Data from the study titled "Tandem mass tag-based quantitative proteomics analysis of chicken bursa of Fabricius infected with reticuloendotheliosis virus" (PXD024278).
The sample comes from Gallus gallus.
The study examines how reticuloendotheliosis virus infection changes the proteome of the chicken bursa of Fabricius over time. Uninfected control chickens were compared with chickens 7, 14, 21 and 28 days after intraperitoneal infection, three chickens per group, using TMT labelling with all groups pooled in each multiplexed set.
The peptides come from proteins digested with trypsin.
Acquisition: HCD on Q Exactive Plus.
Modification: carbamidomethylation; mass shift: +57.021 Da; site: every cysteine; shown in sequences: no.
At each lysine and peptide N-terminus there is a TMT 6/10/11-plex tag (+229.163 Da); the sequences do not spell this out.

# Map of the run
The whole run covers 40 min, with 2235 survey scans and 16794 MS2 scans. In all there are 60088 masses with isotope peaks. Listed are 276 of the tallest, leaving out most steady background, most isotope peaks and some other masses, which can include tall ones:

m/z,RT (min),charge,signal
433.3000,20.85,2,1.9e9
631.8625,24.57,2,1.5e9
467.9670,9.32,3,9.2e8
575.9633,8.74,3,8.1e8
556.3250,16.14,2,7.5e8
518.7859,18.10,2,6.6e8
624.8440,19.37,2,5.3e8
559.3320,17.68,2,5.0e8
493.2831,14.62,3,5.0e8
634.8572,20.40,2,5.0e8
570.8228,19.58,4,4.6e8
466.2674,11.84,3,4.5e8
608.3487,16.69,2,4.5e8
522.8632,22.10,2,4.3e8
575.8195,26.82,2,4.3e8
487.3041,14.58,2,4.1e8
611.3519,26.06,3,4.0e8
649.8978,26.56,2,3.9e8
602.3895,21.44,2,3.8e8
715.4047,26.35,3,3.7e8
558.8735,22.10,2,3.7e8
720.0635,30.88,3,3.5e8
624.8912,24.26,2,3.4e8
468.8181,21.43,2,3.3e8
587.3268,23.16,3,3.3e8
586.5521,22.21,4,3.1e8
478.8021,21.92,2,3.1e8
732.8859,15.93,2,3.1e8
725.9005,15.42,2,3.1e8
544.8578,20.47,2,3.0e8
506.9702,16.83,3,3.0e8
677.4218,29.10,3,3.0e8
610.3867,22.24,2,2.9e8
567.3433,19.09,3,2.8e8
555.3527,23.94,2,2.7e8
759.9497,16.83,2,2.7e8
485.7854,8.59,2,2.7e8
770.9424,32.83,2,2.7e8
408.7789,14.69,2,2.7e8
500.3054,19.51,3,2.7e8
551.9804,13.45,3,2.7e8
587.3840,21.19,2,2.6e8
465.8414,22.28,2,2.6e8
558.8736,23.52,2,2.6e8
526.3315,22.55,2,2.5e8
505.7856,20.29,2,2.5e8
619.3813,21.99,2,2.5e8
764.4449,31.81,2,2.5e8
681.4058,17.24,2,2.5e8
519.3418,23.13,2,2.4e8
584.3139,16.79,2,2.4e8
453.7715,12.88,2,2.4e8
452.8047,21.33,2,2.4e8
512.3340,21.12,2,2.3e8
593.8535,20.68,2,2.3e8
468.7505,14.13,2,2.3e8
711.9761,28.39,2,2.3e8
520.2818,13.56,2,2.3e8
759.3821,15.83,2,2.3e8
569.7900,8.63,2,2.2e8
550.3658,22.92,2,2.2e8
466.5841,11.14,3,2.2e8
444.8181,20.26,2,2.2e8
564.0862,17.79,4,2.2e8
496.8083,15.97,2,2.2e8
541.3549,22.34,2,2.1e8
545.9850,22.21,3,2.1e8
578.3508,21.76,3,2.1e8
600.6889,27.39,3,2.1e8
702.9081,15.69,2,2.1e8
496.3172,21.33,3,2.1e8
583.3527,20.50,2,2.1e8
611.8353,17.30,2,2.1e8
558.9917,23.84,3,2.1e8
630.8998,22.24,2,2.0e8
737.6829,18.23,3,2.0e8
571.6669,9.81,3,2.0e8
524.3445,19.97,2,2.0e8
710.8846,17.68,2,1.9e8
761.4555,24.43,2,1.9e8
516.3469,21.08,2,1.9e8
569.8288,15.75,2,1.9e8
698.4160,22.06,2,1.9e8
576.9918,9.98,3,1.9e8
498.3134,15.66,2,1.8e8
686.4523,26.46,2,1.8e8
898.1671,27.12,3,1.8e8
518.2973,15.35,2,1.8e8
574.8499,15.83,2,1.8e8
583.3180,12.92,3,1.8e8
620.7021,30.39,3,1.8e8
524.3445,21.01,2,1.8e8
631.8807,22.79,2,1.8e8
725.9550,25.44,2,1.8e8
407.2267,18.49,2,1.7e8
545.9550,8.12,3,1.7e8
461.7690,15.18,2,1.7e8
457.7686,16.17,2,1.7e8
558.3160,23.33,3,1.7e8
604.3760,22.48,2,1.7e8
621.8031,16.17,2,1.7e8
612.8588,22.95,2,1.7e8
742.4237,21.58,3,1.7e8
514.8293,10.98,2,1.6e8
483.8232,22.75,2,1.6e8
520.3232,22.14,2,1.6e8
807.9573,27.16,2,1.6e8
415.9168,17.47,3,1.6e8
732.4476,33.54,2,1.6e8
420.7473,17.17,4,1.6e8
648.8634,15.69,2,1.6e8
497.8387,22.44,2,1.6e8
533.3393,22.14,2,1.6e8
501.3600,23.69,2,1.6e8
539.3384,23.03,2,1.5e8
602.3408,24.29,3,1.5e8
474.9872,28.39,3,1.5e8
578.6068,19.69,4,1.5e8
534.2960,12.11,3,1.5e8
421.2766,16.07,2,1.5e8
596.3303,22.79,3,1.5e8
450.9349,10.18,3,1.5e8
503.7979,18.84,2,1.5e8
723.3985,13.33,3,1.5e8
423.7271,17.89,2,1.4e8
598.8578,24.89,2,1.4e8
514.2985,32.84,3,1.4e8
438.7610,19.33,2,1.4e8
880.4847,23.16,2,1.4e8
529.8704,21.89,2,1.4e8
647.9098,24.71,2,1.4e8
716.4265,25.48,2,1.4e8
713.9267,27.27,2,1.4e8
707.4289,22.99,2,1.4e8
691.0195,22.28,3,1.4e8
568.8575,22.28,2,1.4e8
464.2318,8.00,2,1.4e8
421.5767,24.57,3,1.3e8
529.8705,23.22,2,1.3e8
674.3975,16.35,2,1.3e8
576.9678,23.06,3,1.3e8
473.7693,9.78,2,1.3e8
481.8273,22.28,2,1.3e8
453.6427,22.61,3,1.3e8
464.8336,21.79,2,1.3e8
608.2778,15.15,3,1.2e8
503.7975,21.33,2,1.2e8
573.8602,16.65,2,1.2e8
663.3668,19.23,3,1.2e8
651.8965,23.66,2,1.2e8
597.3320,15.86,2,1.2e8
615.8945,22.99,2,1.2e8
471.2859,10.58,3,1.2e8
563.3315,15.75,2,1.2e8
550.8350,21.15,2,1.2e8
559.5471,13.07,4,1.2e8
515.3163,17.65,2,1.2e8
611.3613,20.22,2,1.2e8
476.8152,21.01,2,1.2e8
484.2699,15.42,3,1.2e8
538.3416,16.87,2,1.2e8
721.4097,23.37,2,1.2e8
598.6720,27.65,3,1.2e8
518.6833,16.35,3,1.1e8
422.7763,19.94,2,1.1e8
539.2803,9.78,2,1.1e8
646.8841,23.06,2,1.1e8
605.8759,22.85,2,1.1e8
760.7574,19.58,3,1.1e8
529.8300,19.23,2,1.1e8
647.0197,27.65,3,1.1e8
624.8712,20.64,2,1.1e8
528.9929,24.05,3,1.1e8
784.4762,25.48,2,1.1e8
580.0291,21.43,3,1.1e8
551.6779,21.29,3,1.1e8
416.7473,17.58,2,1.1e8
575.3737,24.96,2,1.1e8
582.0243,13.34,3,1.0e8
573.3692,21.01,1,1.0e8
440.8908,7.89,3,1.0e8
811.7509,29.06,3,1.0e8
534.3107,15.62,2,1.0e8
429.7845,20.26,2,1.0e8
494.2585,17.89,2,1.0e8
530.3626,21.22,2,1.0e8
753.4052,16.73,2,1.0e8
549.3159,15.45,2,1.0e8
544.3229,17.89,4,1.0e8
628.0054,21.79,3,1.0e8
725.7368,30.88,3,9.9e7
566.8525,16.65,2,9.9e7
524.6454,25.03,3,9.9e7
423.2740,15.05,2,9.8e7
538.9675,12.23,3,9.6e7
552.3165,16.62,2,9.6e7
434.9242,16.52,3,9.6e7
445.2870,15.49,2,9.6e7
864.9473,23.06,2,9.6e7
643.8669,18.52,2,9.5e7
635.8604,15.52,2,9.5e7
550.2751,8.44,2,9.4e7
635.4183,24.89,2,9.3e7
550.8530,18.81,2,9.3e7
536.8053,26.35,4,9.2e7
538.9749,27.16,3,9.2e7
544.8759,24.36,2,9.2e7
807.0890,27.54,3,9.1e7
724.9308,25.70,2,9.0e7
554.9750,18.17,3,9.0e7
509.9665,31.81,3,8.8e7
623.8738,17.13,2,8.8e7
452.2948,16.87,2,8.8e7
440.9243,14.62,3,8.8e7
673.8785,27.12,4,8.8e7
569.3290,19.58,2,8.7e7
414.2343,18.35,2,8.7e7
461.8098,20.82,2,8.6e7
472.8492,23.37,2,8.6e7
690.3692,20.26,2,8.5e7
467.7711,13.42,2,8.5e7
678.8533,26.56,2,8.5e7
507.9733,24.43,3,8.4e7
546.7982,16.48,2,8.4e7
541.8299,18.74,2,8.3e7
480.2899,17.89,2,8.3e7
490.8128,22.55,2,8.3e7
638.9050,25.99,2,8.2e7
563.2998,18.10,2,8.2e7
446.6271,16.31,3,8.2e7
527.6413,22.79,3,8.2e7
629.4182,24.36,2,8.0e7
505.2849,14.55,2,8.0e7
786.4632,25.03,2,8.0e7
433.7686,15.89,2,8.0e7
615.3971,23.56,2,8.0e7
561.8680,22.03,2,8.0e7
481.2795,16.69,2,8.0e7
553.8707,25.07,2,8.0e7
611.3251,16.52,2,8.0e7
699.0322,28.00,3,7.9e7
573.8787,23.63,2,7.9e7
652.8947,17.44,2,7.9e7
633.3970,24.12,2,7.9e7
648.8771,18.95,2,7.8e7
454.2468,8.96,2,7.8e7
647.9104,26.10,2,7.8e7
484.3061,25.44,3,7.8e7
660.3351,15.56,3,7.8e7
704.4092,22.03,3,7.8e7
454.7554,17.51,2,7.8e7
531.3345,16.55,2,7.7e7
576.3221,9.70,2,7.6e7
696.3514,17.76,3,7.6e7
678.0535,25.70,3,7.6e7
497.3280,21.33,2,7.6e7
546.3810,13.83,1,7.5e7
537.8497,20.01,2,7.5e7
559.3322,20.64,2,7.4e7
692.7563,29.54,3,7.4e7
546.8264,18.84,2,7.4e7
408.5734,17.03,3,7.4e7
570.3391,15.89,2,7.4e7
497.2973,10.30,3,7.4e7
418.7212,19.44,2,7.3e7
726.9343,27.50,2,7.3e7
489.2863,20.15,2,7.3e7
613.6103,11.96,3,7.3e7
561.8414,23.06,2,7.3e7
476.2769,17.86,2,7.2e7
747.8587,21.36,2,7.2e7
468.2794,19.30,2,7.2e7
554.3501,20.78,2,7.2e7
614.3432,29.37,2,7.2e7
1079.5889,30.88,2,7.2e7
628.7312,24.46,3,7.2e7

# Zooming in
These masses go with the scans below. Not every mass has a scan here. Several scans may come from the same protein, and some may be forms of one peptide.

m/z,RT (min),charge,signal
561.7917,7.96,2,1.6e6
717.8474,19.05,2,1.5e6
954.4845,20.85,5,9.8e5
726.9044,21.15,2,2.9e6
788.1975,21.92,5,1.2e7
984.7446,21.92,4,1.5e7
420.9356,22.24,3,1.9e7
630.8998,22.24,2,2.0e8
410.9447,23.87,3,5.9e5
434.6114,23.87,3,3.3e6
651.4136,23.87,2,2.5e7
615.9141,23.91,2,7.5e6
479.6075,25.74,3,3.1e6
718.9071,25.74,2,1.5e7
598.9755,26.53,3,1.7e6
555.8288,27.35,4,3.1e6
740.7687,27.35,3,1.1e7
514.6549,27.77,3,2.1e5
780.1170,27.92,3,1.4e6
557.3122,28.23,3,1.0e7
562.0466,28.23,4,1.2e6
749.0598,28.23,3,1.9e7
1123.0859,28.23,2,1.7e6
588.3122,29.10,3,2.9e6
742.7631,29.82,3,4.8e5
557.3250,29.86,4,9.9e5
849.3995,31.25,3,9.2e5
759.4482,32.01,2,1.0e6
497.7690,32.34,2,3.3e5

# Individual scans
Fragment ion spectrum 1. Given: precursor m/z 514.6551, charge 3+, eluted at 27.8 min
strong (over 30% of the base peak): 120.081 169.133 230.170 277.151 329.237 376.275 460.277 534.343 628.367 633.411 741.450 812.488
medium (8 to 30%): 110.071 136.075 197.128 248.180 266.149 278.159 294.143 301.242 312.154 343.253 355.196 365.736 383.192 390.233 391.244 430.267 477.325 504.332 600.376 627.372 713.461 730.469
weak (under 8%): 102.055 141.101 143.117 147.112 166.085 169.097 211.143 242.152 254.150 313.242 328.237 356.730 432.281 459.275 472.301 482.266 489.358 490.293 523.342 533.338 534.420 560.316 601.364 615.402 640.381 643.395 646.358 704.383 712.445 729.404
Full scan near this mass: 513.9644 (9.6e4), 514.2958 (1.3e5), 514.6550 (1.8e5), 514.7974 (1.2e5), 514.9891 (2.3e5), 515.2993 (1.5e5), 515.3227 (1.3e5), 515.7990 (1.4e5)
Ion assignments: 376.28 = y1, 477.33 = y2, 534.34 = y3, 633.41 = y4, 730.47 = y5, 365.74 = y5^2+, 329.24 = b1, 460.28 = b2, 628.37 = b4, 741.45 = b5, 812.49 = b6, 615.40 = y4-18, 356.73 = y5-18^2+, 301.24 = a1, 432.28 = a2, 600.38 = a4, 713.46 = a5, 141.10 = internal PA-28, 169.10 = internal PA, 169.13 = internal PV-28, 197.13 = internal PV, 254.15 = internal PVG, 355.20 = internal PVGT, 230.17 = whole tag
Leading candidate: VMPALAPVGTK
ID confidence: 0.99
Other contenders: n/a
Protein: MAX gene-associated protein (MGA, A0A8V0ZDP0)

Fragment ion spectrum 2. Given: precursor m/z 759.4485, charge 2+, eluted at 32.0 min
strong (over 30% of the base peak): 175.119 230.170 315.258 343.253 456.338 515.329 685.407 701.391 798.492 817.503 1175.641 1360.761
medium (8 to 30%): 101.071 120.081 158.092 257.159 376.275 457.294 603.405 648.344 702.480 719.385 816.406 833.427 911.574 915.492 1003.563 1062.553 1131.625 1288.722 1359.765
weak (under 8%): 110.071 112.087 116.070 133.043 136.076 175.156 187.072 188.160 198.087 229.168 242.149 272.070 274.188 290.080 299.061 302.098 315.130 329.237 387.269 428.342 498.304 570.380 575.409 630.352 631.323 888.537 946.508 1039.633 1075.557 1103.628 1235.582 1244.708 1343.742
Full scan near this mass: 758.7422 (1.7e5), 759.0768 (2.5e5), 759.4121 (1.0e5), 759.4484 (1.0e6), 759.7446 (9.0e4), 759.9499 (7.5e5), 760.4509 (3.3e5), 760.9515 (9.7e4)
Ion assignments: 175.12 = y1, 274.19 = y2, 387.27 = y3, 515.33 = y4, 630.35 = y5, 701.39 = y6, 915.49 = y8, 1062.55 = y9, 1175.64 = y10, 343.25 = b1, 456.34 = b2, 603.41 = b3, 702.48 = b4, 817.50 = b5, 888.54 = b6, 1003.56 = b7, 1131.63 = b8, 1244.71 = b9, 158.09 = y1-17, 257.16 = y2-17, 498.30 = y4-17, 315.26 = a1, 428.34 = a2, 575.41 = a3, 1103.63 = a8, 187.07 = internal DA, 242.15 = internal QI, 302.10 = internal DAD, 315.13 = internal ADQ, 101.07 = immonium Q, 112.09 = immonium R-17, 120.08 = immonium F, 230.17 = whole tag
Leading candidate: ILFVDADQIVR
ID confidence: 0.60
Other contenders: IIFVDADQIVR (0.40)
These differ only by I and L, which have the same mass.
Protein: UDP-glucose ceramide glucosyltransferase-like 1 (UGGT1, A0A8V1A016)
Another precursor seems to contribute: VQLDIIQCELNAPTQFR (3+), giving 457.29 = b2, 570.38 = b3, 648.34 = y5, 685.41 = b4, 719.39 = y6, 798.49 = b5, 833.43 = y7, 911.57 = b6, 946.51 = y8, 1039.63 = b7, 1075.56 = y9, 1235.58 = y10

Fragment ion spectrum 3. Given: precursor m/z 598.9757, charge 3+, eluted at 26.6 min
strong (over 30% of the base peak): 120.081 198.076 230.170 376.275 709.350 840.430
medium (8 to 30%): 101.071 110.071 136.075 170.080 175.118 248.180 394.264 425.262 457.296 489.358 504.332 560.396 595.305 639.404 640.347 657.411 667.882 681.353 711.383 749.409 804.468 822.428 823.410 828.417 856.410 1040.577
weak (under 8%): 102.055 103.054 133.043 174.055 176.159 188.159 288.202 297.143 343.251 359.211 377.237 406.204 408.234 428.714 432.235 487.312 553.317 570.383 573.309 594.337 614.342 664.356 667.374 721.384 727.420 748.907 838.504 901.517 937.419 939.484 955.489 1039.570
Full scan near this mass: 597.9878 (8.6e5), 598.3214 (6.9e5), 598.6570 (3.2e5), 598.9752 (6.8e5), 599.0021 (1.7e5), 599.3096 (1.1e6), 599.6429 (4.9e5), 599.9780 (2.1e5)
Ion assignments: 175.12 = y1, 288.20 = y2, 425.26 = y3, 553.32 = y4, 640.35 = y5, 711.38 = y6, 840.43 = y7, 939.48 = y8, 377.24 = b1, 595.31 = b2, 709.35 = b3, 856.41 = b4, 955.49 = b5, 408.23 = y3-17, 822.43 = y7-18, 823.41 = y7-17, 681.35 = a3, 828.42 = a4, 101.07 = immonium Q, 102.06 = immonium E, 110.07 = immonium H, 120.08 = immonium F, 230.17 = whole tag
Leading candidate: FW[+31.9898]NFVEASQHIR
ID confidence: 0.90
Other contenders: n/a
Protein: UDP-glucose ceramide glucosyltransferase-like 1 (UGGT1, A0A8V1A016)

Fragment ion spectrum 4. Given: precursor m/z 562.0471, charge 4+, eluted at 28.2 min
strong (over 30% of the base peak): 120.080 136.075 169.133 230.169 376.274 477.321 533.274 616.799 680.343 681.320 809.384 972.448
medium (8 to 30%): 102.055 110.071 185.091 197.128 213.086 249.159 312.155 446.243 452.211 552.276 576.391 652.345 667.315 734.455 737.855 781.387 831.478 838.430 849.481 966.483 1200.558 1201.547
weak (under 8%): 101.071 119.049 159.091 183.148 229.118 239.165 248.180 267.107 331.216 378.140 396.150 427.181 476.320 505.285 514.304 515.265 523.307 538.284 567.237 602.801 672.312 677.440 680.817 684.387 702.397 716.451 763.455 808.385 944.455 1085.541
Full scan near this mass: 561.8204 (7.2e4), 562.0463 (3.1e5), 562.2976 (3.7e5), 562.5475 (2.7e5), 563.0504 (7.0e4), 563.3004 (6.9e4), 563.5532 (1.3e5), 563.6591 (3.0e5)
Ion assignments: 376.27 = y1, 477.32 = y2, 239.17 = y2^2+, 576.39 = y3, 677.44 = y4, 734.46 = y5, 849.48 = y6, 523.31 = y8^2+, 331.22 = b1, 446.24 = b2, 533.27 = b3, 680.34 = b4, 809.38 = b5, 972.45 = b6, 1085.54 = b7, 1200.56 = b8, 716.45 = y5-18, 831.48 = y6-18, 514.30 = y8-18^2+, 515.27 = b3-18, 505.29 = a3, 652.35 = a4, 781.39 = a5, 944.46 = a6, 169.13 = internal PV-28, 185.09 = internal DP-28, 197.13 = internal PV, 213.09 = internal DP, 229.12 = internal ID, 312.16 = internal DPV, 427.18 = internal DPVD, 102.06 = immonium E, 120.08 = immonium F, 136.08 = immonium Y, 230.17 = whole tag
Leading candidate: TDSFEYIDPVDGTVTK
ID confidence: 0.99
Other contenders: n/a
Protein: Phosphoglucomutase 5 (PGM5, A0A8V0YJR4)

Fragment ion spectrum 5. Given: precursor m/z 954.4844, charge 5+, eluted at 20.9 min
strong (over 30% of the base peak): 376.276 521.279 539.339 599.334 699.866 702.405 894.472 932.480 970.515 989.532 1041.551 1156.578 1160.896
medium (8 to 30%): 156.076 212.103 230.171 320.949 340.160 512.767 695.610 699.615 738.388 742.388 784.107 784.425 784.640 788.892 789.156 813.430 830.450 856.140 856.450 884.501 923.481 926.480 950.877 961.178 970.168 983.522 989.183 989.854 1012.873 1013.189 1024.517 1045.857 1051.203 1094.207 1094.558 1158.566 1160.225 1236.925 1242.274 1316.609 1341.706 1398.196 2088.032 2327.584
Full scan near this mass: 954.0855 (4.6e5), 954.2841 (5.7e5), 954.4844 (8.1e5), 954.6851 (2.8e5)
Ion assignments: 376.28 = y1, 539.34 = y2, 702.41 = y3, 830.45 = y4, 1041.55 = y6, 521.28 = y6^2+, 1156.58 = y7, 1316.61 = y21^2+, 599.33 = b6^2+, 784.11 = b15^3+, 856.14 = b17^3+, 894.47 = b18^3+, 932.48 = b19^3+, 970.17 = b20^3+, 989.18 = b21^3+, 1012.87 = b22^3+, 1051.20 = b23^3+, 1094.21 = b24^3+, 1242.27 = b28^3+, 813.43 = y4-17, 1024.52 = y6-17, 512.77 = y6-17^2+, 2088.03 = y31-17^2+, 212.10 = internal PN, 340.16 = internal PNQ, 230.17 = whole tag
Leading candidate: EQSEKHPNKPSLATDSEDNIGADEESLDPNQYYK via the M+3 peak
ID confidence: 0.90
Other contenders: EQSEKHPN[+0.9840]KPSLATDSEDNIGADEESLDPNQYYK via the M+2 peak (0.05)
A deamidated peptide is hard to tell from a heavier isotope of the unmodified one.
Protein: Lysine--tRNA ligase (CHST4, A0A8V0Y121)

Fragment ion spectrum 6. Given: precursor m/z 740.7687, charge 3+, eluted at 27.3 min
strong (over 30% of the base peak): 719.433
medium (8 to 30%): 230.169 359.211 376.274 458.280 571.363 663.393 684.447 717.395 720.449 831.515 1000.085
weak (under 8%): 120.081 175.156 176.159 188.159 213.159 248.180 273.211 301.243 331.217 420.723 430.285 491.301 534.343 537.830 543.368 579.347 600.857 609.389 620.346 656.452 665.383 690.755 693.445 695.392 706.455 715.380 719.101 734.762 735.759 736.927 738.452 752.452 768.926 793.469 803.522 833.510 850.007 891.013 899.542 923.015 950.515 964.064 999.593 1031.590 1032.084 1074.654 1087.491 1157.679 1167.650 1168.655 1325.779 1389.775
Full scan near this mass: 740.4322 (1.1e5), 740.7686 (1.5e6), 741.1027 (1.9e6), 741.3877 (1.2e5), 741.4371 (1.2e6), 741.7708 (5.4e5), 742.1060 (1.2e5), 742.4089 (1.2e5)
Ion assignments: 376.27 = y1, 491.30 = y2, 620.35 = y3, 717.40 = y4, 1074.65 = y5, 537.83 = y5^2+, 1389.78 = y8, 695.39 = y8^2+, 768.93 = y9^2+, 359.21 = b1, 458.28 = b2, 571.36 = b3, 684.45 = b4, 831.52 = b5, 752.45 = b9^2+, 923.02 = b12^2+, 1325.78 = y8-64, 663.39 = y8-64^2+, 736.93 = y9-64^2+, 331.22 = a1, 430.29 = a2, 543.37 = a3, 656.45 = a4, 803.52 = a5, 719.43 = prec-64^3+, 734.76 = prec-18^3+, 213.16 = internal VL, 120.08 = immonium F, 230.17 = whole tag
Leading candidate: EVLLFPAM[+15.9949]KPEDK
ID confidence: 0.99
Other contenders: n/a
Protein: Lysine--tRNA ligase (CHST4, A0A8V0Y121)

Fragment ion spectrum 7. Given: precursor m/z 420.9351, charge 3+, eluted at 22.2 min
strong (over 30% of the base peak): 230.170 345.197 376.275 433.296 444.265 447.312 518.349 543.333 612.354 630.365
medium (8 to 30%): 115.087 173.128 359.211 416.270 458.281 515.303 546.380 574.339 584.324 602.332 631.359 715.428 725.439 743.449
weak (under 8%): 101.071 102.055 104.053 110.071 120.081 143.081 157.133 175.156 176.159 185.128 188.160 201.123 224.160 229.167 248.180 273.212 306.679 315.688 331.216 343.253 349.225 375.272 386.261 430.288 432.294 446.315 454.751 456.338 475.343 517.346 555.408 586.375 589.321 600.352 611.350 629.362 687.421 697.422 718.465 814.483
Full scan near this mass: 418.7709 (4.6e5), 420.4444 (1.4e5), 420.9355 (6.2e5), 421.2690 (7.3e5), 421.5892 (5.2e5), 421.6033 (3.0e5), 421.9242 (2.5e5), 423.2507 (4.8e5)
Ion assignments: 376.28 = y1, 447.31 = y2, 224.16 = y2^2+, 518.35 = y3, 718.47 = y5, 345.20 = b1, 444.27 = b2, 543.33 = b3, 630.37 = b4, 743.45 = b5, 814.48 = b6, 430.29 = y2-17, 612.35 = b4-18, 725.44 = b5-18, 416.27 = a2, 115.09 = internal AA-28, 143.08 = internal AA, 157.13 = internal LA-28, 173.13 = internal SL-28, 185.13 = internal LA, 201.12 = internal SL, 230.17 = whole tag
Leading candidate: DVVSLAAK
ID confidence: 0.99
Other contenders: n/a
Protein: Acetyltransferase component of pyruvate dehydrogenase complex (DLAT, A0A8V0ZWH3)

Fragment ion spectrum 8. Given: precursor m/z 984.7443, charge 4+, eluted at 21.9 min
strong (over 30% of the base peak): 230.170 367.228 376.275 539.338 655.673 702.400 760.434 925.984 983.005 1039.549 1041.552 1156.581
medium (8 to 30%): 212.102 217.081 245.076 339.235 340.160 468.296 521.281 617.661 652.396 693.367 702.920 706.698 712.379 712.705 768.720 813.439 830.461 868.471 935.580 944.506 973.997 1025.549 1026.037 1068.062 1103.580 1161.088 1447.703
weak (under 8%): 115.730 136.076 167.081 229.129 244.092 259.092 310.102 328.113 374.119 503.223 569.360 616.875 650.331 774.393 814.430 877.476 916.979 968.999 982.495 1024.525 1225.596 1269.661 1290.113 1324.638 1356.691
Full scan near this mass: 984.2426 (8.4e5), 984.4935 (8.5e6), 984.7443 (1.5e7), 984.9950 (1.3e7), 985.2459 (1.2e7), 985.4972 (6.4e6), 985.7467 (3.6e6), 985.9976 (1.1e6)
Ion assignments: 376.28 = y1, 539.34 = y2, 702.40 = y3, 830.46 = y4, 944.51 = y5, 1041.55 = y6, 521.28 = y6^2+, 1156.58 = y7, 1269.66 = y8, 1356.69 = y9, 367.23 = b1, 935.58 = b4, 468.30 = b4^2+, 616.88 = b7^2+, 652.40 = b8^2+, 702.92 = b9^2+, 760.43 = b10^2+, 868.47 = b12^2+, 925.98 = b13^2+, 617.66 = b13^3+, 983.01 = b14^2+, 655.67 = b14^3+, 1039.55 = b15^2+, 693.37 = b15^3+, 1068.06 = b16^2+, 712.38 = b16^3+, 1103.58 = b17^2+, 1161.09 = b18^2+, 774.39 = b18^3+, 1447.70 = b23^2+, 813.44 = y4-17, 1024.53 = y6-17, 916.98 = b13-18^2+, 974.00 = b14-18^2+, 1324.64 = b21-18^2+, 339.24 = a1, 212.10 = internal PN, 217.08 = internal TD, 244.09 = internal GAD, 245.08 = internal ED, 259.09 = internal EE, 340.16 = internal PNQ, 374.12 = internal DEE, 503.22 = internal PNQY, 569.36 = internal PNK, 136.08 = immonium Y, 230.17 = whole tag
Leading candidate: HPNKPSLATDSEDNIGADEESLDPNQYYK via the M+1 peak
ID confidence: 0.99
Other contenders: n/a
Protein: Lysine--tRNA ligase (CHST4, A0A8V0Y121)

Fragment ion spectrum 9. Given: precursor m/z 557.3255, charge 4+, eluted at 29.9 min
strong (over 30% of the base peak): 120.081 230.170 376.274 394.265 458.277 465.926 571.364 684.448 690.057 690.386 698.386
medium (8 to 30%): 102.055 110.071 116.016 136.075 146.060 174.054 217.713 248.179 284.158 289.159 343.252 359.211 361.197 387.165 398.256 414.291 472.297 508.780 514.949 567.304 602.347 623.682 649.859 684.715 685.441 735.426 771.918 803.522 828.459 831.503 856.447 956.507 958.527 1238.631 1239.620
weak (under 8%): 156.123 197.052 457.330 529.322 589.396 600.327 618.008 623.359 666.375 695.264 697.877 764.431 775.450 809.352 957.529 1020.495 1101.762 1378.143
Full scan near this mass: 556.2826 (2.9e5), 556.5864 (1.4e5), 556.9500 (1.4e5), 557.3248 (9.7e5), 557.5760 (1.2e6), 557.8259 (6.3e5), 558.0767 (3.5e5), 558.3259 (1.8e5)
Relative to scan 6, the neutral mass is about 5.99 Da heavier. Shared peaks include scan 6's b1, b2, b3, b4 and y1. Shifted by that mass, divided by the ion's charge: scan 6's y8^2+ to 698.39, y9^2+ to 771.92.
Ion assignments: 376.27 = y1, 649.86 = y7^2+, 698.39 = y8^2+, 465.93 = y8^3+, 771.92 = y9^2+, 514.95 = y9^3+, 828.46 = y10^2+, 623.36 = y12^3+, 359.21 = b1, 458.28 = b2, 571.36 = b3, 684.45 = b4, 102.06 = immonium E, 120.08 = immonium F, 230.17 = whole tag
Leading candidate: EVLLFPAMKPEDK, carrying a sodium ion in place of a proton (+21.982 Da) at an undetermined site
ID confidence: 0.90
Other contenders: n/a
Protein: Lysine--tRNA ligase (CHST4, A0A8V0Y121)

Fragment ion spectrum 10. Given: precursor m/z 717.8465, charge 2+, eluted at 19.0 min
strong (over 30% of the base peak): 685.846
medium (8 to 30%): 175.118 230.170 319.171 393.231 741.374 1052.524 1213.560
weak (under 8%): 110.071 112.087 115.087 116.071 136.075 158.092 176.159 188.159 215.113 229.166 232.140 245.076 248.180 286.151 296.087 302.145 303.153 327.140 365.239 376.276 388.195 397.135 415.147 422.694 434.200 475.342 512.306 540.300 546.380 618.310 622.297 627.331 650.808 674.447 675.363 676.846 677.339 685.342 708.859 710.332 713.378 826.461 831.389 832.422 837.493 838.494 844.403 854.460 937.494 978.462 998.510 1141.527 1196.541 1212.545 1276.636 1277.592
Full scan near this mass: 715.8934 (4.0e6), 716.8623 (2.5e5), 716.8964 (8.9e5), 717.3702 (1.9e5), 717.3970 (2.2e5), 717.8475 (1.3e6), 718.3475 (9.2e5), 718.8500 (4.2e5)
Ion assignments: 175.12 = y1, 232.14 = y2, 319.17 = y3, 434.20 = y4, 393.23 = b1, 540.30 = b2, 627.33 = b3, 741.37 = b4, 854.46 = b5, 158.09 = y1-17, 215.11 = y2-17, 302.15 = y3-17, 831.39 = y8-64, 978.46 = y9-64, 937.49 = b6-64, 1052.52 = b7-64, 365.24 = a1, 512.31 = a2, 713.38 = a4, 826.46 = a5, 685.85 = prec-64^2+, 112.09 = immonium R-17, 136.08 = immonium Y, 230.17 = whole tag
Leading candidate: YFSNLM[+15.9949]DSGR
ID confidence: 0.99
Other contenders: n/a
Protein: Phosphoglucomutase 5 (PGM5, A0A8V0YJR4)

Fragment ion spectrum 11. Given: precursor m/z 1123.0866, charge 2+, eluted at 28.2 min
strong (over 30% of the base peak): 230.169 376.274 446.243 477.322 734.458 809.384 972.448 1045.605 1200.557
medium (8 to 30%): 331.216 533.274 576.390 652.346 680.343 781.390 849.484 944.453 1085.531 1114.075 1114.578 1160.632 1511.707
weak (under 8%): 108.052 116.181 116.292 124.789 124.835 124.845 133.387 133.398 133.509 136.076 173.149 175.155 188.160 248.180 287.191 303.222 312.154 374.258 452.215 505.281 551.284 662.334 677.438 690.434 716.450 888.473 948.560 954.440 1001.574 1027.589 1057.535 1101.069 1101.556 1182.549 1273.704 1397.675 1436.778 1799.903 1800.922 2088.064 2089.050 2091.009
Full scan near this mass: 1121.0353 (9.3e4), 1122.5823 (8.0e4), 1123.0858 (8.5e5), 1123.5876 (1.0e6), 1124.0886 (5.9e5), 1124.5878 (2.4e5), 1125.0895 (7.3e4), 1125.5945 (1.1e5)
The same neutral mass as scan 4, in a different charge state and at about the same time. Recurring here: scan 4's b7, b8, y1, y2, y3, y4, y5 and y6.
Ion assignments: 376.27 = y1, 477.32 = y2, 576.39 = y3, 677.44 = y4, 734.46 = y5, 849.48 = y6, 948.56 = y7, 1045.61 = y8, 1160.63 = y9, 1273.70 = y10, 1436.78 = y11, 331.22 = b1, 446.24 = b2, 533.27 = b3, 680.34 = b4, 809.38 = b5, 972.45 = b6, 1085.53 = b7, 1200.56 = b8, 1511.71 = b11, 716.45 = y5-18, 1027.59 = y8-18, 662.33 = b4-18, 954.44 = b6-18, 1182.55 = b8-18, 303.22 = a1, 505.28 = a3, 652.35 = a4, 781.39 = a5, 944.45 = a6, 1057.54 = a7, 1114.08 = prec-18^2+, 1114.58 = prec-17^2+, 312.15 = internal DPV, 136.08 = immonium Y, 230.17 = whole tag
Leading candidate: TDSFEYIDPVDGTVTK
ID confidence: 0.99
Other contenders: n/a
Protein: Phosphoglucomutase 5 (PGM5, A0A8V0YJR4)

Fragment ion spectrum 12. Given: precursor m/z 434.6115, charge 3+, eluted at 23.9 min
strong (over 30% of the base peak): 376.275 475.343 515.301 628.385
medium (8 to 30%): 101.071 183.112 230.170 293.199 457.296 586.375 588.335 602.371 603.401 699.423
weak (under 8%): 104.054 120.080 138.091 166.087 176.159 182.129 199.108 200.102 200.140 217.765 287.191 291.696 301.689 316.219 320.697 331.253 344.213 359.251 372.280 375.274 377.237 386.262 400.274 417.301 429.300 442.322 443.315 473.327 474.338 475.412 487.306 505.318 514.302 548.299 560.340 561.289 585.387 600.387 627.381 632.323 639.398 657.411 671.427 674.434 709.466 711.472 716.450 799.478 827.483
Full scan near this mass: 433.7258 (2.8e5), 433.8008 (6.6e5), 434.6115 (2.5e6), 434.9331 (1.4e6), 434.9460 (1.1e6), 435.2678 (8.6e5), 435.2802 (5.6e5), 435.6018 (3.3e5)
Ion assignments: 376.28 = y1, 475.34 = y2, 603.40 = y3, 674.43 = y4, 287.19 = b1, 400.27 = b2, 515.30 = b3, 628.39 = b4, 699.42 = b5, 827.48 = b6, 359.25 = y1-17, 585.39 = y3-18, 586.38 = y3-17, 657.41 = y4-17, 372.28 = a2, 487.31 = a3, 600.39 = a4, 671.43 = a5, 200.10 = internal AQ, 101.07 = immonium Q, 230.17 = whole tag
Leading candidate: GIDLAQVK
ID confidence: 0.99
Other contenders: n/a
Protein: Acetyltransferase component of pyruvate dehydrogenase complex (DLAT, A0A8V0ZWH3)

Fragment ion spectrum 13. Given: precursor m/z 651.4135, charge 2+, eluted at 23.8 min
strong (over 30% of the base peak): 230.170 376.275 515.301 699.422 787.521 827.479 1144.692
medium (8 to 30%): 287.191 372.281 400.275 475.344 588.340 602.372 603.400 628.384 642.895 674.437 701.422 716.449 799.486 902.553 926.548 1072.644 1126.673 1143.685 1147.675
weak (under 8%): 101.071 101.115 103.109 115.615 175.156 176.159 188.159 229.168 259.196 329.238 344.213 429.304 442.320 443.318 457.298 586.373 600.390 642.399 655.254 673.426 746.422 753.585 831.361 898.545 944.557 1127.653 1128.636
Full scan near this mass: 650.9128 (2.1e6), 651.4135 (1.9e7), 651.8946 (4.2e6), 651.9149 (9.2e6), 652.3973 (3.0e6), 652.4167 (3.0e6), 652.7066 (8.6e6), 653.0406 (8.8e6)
Same neutral mass as scan 12, at another charge and at about the same time. Recurring here: that scan's b3, b4, b5, b6, y1, y2, y3 and y4.
Ion assignments: 376.28 = y1, 475.34 = y2, 603.40 = y3, 674.44 = y4, 787.52 = y5, 902.55 = y6, 287.19 = b1, 400.28 = b2, 515.30 = b3, 628.38 = b4, 699.42 = b5, 827.48 = b6, 926.55 = b7, 586.37 = y3-17, 259.20 = a1, 372.28 = a2, 600.39 = a4, 799.49 = a6, 642.90 = prec-17^2+, 101.07 = immonium Q, 230.17 = whole tag
Leading candidate: GIDLAQVK
ID confidence: 0.99
Other contenders: n/a
Protein: Acetyltransferase component of pyruvate dehydrogenase complex (DLAT, A0A8V0ZWH3)
Another precursor seems to contribute: GGIMIPEK (2+), giving 344.21 = b2, 457.30 = b3, 588.34 = b4, 602.37 = y3, 701.42 = b5

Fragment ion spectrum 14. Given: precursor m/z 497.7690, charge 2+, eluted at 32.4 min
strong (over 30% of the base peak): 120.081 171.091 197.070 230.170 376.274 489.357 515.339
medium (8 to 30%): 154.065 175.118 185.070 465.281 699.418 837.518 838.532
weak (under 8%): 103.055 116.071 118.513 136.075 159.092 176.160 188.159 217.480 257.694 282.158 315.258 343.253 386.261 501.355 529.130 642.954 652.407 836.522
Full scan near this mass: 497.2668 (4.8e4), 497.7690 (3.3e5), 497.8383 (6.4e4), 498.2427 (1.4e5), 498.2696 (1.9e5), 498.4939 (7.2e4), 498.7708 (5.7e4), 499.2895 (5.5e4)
Ion assignments: none made
Leading candidate: no peptide assigned

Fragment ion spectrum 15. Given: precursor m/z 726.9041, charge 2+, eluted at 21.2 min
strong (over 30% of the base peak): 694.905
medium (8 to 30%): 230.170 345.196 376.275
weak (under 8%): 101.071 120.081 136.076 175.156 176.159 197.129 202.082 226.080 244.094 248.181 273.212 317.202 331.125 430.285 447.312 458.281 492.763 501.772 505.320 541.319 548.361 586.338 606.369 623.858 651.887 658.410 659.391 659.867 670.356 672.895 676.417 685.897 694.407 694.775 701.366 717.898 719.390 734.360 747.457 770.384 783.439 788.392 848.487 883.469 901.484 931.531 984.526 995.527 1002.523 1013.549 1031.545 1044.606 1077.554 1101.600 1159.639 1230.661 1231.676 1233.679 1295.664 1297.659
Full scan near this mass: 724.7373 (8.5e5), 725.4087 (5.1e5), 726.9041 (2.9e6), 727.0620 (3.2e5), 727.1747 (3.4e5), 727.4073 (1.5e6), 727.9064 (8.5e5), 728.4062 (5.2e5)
Ion assignments: 376.28 = y1, 505.32 = y2, 606.37 = y3, 848.49 = y5, 995.53 = y6, 345.20 = b1, 458.28 = b2, 734.36 = b4, 931.53 = y6-64, 1044.61 = y7-64, 541.32 = b3-64, 670.36 = b4-64, 783.44 = b5-64, 317.20 = a1, 430.29 = a2, 694.91 = prec-64^2+, 717.90 = prec-18^2+, 230.17 = whole tag
Leading candidate: DLM[+15.9949]EITEK
ID confidence: 0.99
Other contenders: n/a
Protein: Lysine--tRNA ligase (CHST4, A0A8V0Y121)
Another precursor seems to contribute: DIQDSLTVSNEAQTAK (3+), giving 447.31 = y2, 548.36 = y3, 586.34 = b3, 676.42 = y4, 701.37 = b4, 747.46 = y5, 901.48 = b6, 1002.52 = b7, 1101.60 = b8

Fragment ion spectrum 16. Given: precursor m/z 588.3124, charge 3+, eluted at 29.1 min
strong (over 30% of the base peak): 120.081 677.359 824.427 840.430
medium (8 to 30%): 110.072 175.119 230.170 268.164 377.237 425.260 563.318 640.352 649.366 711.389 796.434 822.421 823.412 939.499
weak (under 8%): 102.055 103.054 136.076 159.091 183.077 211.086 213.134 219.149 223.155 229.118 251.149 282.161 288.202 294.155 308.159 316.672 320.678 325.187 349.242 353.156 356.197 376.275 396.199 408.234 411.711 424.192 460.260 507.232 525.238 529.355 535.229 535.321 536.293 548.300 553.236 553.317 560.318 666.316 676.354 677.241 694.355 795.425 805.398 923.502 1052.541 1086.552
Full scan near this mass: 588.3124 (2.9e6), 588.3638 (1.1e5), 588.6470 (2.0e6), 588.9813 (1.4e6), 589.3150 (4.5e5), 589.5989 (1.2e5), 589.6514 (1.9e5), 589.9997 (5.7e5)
Against scan 3, this peptide measures about 31.99 Da lighter. Recurring here: scan 3's y1, y2, y3, y4, y5, y6, y7 and y8. Shifted by that mass: scan 3's b2 to 563.32, b3 to 677.36, b4 to 824.43, b5 to 923.50.
Ion assignments: 175.12 = y1, 288.20 = y2, 425.26 = y3, 213.13 = y3^2+, 553.32 = y4, 640.35 = y5, 320.68 = y5^2+, 711.39 = y6, 356.20 = y6^2+, 840.43 = y7, 939.50 = y8, 377.24 = b1, 563.32 = b2, 677.36 = b3, 824.43 = b4, 923.50 = b5, 1052.54 = b6, 408.23 = y3-17, 536.29 = y4-17, 694.36 = y6-17, 822.42 = y7-18, 823.41 = y7-17, 411.71 = y7-18^2+, 349.24 = a1, 535.32 = a2, 649.37 = a3, 796.43 = a4, 223.16 = internal HI-28, 229.12 = internal VE, 251.15 = internal HI, 353.16 = internal SQH, 424.19 = internal ASQH, 102.06 = immonium E, 110.07 = immonium H, 120.08 = immonium F, 159.09 = immonium W, 230.17 = whole tag
Leading candidate: FWNFVEASQHIR
ID confidence: 0.99
Other contenders: n/a
Protein: UDP-glucose ceramide glucosyltransferase-like 1 (UGGT1, A0A8V1A016)

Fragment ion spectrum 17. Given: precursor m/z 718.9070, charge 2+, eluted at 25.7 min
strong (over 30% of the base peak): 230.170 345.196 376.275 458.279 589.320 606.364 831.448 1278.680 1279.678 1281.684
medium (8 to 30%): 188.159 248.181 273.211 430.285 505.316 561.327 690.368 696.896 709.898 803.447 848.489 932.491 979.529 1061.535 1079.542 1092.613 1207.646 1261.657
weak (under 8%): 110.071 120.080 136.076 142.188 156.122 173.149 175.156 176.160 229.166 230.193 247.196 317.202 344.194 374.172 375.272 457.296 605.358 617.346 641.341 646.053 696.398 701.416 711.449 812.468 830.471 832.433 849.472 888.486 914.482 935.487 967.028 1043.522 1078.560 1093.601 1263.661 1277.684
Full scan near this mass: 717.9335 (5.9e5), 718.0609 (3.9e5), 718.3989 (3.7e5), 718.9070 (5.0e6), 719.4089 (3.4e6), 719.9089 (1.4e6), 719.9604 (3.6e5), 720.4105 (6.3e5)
Compared with scan 15, this peptide measures about 15.99 Da lighter. Shared peaks include scan 15's b1, b2, y1, y2, y3 and y5. Moved by the same mass: that scan's y6 to 979.53.
Ion assignments: 376.28 = y1, 505.32 = y2, 606.36 = y3, 848.49 = y5, 979.53 = y6, 1092.61 = y7, 345.20 = b1, 458.28 = b2, 589.32 = b3, 831.45 = b5, 932.49 = b6, 1061.54 = b7, 914.48 = b6-18, 1043.52 = b7-18, 317.20 = a1, 430.29 = a2, 561.33 = a3, 803.45 = a5, 709.90 = prec-18^2+, 374.17 = internal LME, 230.17 = whole tag
Leading candidate: DLMEITEK
ID confidence: 0.99
Other contenders: n/a
Protein: Lysine--tRNA ligase (CHST4, A0A8V0Y121)

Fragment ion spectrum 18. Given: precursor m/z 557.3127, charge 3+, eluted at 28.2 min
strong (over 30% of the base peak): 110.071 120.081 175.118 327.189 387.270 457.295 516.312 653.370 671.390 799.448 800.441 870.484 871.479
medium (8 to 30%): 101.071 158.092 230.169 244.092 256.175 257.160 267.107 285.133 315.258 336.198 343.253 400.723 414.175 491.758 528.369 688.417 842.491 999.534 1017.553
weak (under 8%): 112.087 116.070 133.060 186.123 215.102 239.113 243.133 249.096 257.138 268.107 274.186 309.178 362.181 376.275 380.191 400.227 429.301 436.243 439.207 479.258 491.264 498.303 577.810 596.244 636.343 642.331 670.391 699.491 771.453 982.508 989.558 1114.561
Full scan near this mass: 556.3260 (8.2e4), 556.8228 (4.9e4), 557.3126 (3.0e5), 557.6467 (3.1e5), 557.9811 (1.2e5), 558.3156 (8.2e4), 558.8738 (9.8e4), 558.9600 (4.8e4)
Ion assignments: 175.12 = y1, 274.19 = y2, 387.27 = y3, 516.31 = y4, 653.37 = y5, 327.19 = y5^2+, 800.44 = y6, 400.72 = y6^2+, 871.48 = y7, 436.24 = y7^2+, 999.53 = y8, 1114.56 = y9, 343.25 = b1, 457.30 = b2, 671.39 = b4, 799.45 = b5, 870.48 = b6, 1017.55 = b7, 577.81 = b8^2+, 642.33 = b9^2+, 158.09 = y1-17, 256.18 = y2-18, 257.16 = y2-17, 498.30 = y4-18, 636.34 = y5-17, 982.51 = y8-17, 491.26 = y8-18^2+, 491.76 = y8-17^2+, 315.26 = a1, 429.30 = a2, 528.37 = a3, 771.45 = a5, 842.49 = a6, 989.56 = a7, 215.10 = internal VD, 239.11 = internal HE-28, 243.13 = internal EL, 244.09 = internal DQ, 249.10 = internal HE-18, 257.14 = internal FH-28, 267.11 = internal HE, 285.13 = internal FH, 362.18 = internal HEL-18, 380.19 = internal HEL, 414.18 = internal FHE, 479.26 = internal HELV, 101.07 = immonium Q, 110.07 = immonium H, 112.09 = immonium R-17, 120.08 = immonium F, 230.17 = whole tag
Leading candidate: LNVDQAFHELVR
ID confidence: 0.99
Other contenders: n/a
Protein: Related RAS viral (r-ras) oncogene homolog (RRAS, Q5ZIW8)

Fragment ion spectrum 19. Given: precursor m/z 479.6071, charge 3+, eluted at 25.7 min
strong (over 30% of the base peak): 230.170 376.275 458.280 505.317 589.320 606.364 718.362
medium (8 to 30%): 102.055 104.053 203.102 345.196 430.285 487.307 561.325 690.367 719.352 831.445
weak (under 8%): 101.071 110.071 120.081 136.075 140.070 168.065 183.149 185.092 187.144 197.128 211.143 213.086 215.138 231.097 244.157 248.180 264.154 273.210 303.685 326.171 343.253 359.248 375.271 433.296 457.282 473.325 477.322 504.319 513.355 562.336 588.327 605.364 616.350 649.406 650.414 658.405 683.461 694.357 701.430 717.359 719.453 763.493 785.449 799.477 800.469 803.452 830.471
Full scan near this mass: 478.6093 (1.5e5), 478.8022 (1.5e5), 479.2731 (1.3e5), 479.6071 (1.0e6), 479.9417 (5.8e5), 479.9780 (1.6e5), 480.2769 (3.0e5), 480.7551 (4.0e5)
The same neutral mass as scan 17, in a different charge state and at about the same time. Recurring here: that scan's b1, b2, b3, b5, y1, y2 and y3.
Ion assignments: 376.28 = y1, 505.32 = y2, 606.36 = y3, 303.69 = y3^2+, 719.45 = y4, 345.20 = b1, 458.28 = b2, 589.32 = b3, 718.36 = b4, 831.45 = b5, 359.25 = y1-17, 487.31 = y2-18, 244.16 = y2-18^2+, 430.29 = a2, 561.33 = a3, 690.37 = a4, 803.45 = a5, 187.14 = internal IT-28, 197.13 = internal IT-18, 203.10 = internal TE-28, 213.09 = internal TE-18, 215.14 = internal IT, 231.10 = internal TE, 102.06 = immonium E, 104.05 = immonium M, 230.17 = whole tag
Leading candidate: DLMEITEK
ID confidence: 0.99
Other contenders: n/a
Protein: Lysine--tRNA ligase (CHST4, A0A8V0Y121)

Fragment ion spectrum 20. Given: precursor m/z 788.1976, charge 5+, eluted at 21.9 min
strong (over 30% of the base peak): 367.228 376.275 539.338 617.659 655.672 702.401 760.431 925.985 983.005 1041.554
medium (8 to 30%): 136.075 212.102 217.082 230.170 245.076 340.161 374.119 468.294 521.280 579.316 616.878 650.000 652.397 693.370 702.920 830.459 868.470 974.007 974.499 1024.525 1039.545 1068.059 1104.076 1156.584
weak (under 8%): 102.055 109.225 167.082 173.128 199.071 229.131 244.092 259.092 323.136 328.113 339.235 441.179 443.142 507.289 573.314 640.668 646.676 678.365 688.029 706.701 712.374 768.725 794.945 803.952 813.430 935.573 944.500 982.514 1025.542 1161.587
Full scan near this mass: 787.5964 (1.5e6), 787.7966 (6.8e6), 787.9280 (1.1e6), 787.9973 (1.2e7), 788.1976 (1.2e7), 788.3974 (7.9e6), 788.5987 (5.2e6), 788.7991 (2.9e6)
Ion assignments: 376.28 = y1, 539.34 = y2, 702.40 = y3, 830.46 = y4, 944.50 = y5, 1041.55 = y6, 521.28 = y6^2+, 1156.58 = y7, 367.23 = b1, 935.57 = b4, 468.29 = b4^2+, 616.88 = b7^2+, 652.40 = b8^2+, 702.92 = b9^2+, 760.43 = b10^2+, 507.29 = b10^3+, 803.95 = b11^2+, 868.47 = b12^2+, 579.32 = b12^3+, 925.99 = b13^2+, 617.66 = b13^3+, 983.01 = b14^2+, 655.67 = b14^3+, 1039.55 = b15^2+, 693.37 = b15^3+, 1068.06 = b16^2+, 712.37 = b16^3+, 813.43 = y4-17, 1024.53 = y6-17, 794.95 = b11-18^2+, 974.01 = b14-18^2+, 974.50 = b14-17^2+, 339.24 = a1, 199.07 = internal TD-18, 212.10 = internal PN, 217.08 = internal TD, 244.09 = internal GAD, 245.08 = internal ED, 259.09 = internal EE, 340.16 = internal PNQ, 374.12 = internal DEE, 102.06 = immonium E, 136.08 = immonium Y, 230.17 = whole tag
Leading candidate: HPNKPSLATDSEDNIGADEESLDPNQYYK via the M+2 peak
ID confidence: 0.99
Other contenders: n/a
Protein: Lysine--tRNA ligase (CHST4, A0A8V0Y121)

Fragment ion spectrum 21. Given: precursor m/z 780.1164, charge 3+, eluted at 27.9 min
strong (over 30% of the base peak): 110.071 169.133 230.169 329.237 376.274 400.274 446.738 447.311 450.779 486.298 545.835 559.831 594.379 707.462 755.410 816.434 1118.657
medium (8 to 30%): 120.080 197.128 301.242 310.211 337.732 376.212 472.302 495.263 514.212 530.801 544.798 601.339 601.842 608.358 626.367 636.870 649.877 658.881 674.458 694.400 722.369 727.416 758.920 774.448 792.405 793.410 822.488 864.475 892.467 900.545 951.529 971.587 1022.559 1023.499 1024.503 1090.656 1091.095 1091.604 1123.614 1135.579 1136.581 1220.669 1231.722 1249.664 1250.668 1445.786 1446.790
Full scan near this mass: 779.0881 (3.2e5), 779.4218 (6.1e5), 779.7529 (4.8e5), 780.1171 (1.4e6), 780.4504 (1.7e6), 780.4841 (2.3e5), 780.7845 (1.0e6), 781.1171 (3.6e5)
Ion assignments: 376.27 = y1, 447.31 = y2, 594.38 = y3, 707.46 = y4, 822.49 = y5, 951.53 = y6, 1022.56 = y7, 1123.61 = y8, 1220.67 = y9, 674.46 = b2, 337.73 = b2^2+, 900.55 = b4, 450.78 = b4^2+, 971.59 = b5, 486.30 = b5^2+, 1118.66 = b6, 559.83 = b6^2+, 608.36 = b7^2+, 658.88 = b8^2+, 694.40 = b9^2+, 758.92 = b10^2+, 816.43 = b11^2+, 649.88 = b8-18^2+, 1090.66 = a6, 514.21 = internal PTAED, 120.08 = immonium F, 230.17 = whole tag
Leading candidate: SKPEAFPTAEDIFAK
ID confidence: 0.99
Other contenders: n/a
Protein: Mediator complex subunit 12 (MED12, A0A8V0Z691)

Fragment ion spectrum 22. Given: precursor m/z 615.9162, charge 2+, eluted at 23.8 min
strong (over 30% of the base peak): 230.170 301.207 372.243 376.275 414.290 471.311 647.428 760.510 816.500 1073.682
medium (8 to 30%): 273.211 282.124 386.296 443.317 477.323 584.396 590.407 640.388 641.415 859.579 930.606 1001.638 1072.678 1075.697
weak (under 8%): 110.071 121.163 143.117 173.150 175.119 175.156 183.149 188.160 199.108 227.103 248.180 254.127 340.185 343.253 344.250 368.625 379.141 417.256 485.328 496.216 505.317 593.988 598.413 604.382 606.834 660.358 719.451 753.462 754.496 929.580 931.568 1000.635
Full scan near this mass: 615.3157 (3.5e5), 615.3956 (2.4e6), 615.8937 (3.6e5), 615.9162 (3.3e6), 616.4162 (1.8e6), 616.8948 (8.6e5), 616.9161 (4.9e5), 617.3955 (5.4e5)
Ion assignments: 376.28 = y1, 477.32 = y2, 590.41 = y3, 647.43 = y4, 760.51 = y5, 859.58 = y6, 301.21 = b1, 372.24 = b2, 471.31 = b3, 584.40 = b4, 641.42 = b5, 754.50 = b6, 273.21 = a1, 344.25 = a2, 443.32 = a3, 230.17 = whole tag
Leading candidate: AAVIGLTK
ID confidence: 0.90
Other contenders: n/a
Protein: Dehydrogenase/reductase SDR family member 6 (BDH2, A0A8V0YS74)
Another precursor seems to contribute: AIPELTK (2+), giving 414.29 = b2, 640.39 = b4, 719.45 = y4, 816.50 = y5, 929.58 = y6

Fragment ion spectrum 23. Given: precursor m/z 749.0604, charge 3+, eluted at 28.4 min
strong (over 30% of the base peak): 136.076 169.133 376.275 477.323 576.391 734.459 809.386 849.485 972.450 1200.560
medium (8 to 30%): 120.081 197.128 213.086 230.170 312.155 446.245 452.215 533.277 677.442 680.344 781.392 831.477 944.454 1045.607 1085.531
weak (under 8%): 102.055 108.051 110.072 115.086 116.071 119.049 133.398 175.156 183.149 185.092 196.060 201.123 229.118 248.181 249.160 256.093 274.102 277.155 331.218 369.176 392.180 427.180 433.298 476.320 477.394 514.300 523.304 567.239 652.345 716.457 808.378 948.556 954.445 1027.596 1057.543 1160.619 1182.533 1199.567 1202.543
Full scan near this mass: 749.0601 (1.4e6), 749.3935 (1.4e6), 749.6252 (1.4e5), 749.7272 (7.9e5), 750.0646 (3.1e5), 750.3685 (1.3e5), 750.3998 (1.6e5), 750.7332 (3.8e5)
The same neutral mass as scan 4, in a different charge state and at about the same time. The peaks in common include that scan's b8, y1, y2, y3, y4, y5, y6 and y8^2+.
Ion assignments: 376.28 = y1, 477.32 = y2, 576.39 = y3, 677.44 = y4, 734.46 = y5, 849.49 = y6, 948.56 = y7, 1045.61 = y8, 523.30 = y8^2+, 331.22 = b1, 446.25 = b2, 533.28 = b3, 680.34 = b4, 809.39 = b5, 972.45 = b6, 1085.53 = b7, 1200.56 = b8, 831.48 = y6-18, 1027.60 = y8-18, 514.30 = y8-18^2+, 954.45 = b6-18, 652.35 = a4, 781.39 = a5, 944.45 = a6, 1057.54 = a7, 169.13 = internal PV-28, 185.09 = internal DP-28, 197.13 = internal PV, 201.12 = internal TV, 213.09 = internal DP, 229.12 = internal ID, 249.16 = internal YI-28, 256.09 = internal DGT-18, 274.10 = internal DGT, 277.16 = internal YI, 312.16 = internal DPV, 369.18 = internal PVDG, 392.18 = internal YID, 427.18 = internal DPVD, 102.06 = immonium E, 120.08 = immonium F, 136.08 = immonium Y, 230.17 = whole tag
Leading candidate: TDSFEYIDPVDGTVTK
ID confidence: 0.99
Other contenders: n/a
Protein: Phosphoglucomutase 5 (PGM5, A0A8V0YJR4)

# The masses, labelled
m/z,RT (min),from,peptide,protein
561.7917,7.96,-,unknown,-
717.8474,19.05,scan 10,YFSNLM[+15.9949]DSGR,PGM5
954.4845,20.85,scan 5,EQSEKHPNKPSLATDSEDNIGADEESLDPNQYYK via the M+3 peak,CHST4
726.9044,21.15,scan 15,DLM[+15.9949]EITEK,CHST4
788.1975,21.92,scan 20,HPNKPSLATDSEDNIGADEESLDPNQYYK via the M+2 peak,CHST4
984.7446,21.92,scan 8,HPNKPSLATDSEDNIGADEESLDPNQYYK via the M+1 peak,CHST4
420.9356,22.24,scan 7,DVVSLAAK,DLAT
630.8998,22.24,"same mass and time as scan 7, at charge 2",DVVSLAAK,DLAT
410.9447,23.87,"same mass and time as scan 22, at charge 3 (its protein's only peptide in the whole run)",AAVIGLTK,BDH2 (rests on one peptide)
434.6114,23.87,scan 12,GIDLAQVK,DLAT
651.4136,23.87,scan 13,GIDLAQVK,DLAT
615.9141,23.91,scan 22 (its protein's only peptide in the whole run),AAVIGLTK,BDH2 (rests on one peptide)
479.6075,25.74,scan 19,DLMEITEK,CHST4
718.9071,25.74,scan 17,DLMEITEK,CHST4
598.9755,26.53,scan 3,FW[+31.9898]NFVEASQHIR,UGGT1
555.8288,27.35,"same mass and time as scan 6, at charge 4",EVLLFPAM[+15.9949]KPEDK,CHST4
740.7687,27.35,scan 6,EVLLFPAM[+15.9949]KPEDK,CHST4
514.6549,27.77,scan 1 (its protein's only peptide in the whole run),VMPALAPVGTK,MGA (rests on one peptide)
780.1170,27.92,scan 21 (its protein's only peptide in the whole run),SKPEAFPTAEDIFAK,MED12 (rests on one peptide)
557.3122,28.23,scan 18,LNVDQAFHELVR,RRAS
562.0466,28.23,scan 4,TDSFEYIDPVDGTVTK,PGM5
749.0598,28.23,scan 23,TDSFEYIDPVDGTVTK,PGM5
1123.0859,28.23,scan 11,TDSFEYIDPVDGTVTK,PGM5
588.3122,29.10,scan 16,FWNFVEASQHIR,UGGT1
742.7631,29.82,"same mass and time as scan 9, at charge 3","EVLLFPAMKPEDK, carrying a sodium ion in place of a proton (+21.982 Da) at an undetermined site",CHST4
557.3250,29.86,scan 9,"EVLLFPAMKPEDK and a sodium ion in place of a proton (+21.982 Da), position not fixed by the fragments",CHST4
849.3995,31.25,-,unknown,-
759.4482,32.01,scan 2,ILFVDADQIVR (I or L uncertain),UGGT1
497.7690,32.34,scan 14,unknown,-

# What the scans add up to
- Scans 2, 3 and 16: 2 peptides of UDP-glucose ceramide glucosyltransferase-like 1 (UGGT1, A0A8V1A016). These scans cover residues 53-64 and 1332-1342 of its 1531 residues.
- Scans 4, 10, 11 and 23: 2 peptides of Phosphoglucomutase 5 (PGM5, A0A8V0YJR4). These scans cover residues 352-361 and 462-477 of its 553 residues.
- Scans 5, 6, 8, 9, 15, 17, 19 and 20: 4 peptides of Lysine--tRNA ligase (CHST4, A0A8V0Y121). These scans cover residues 130-163, 434-441 and 651-663 of its 678 residues.
- Scans 7, 12 and 13: 2 peptides of Acetyltransferase component of pyruvate dehydrogenase complex (DLAT, A0A8V0ZWH3). These scans cover residues 354-361 and 525-532 of its 632 residues.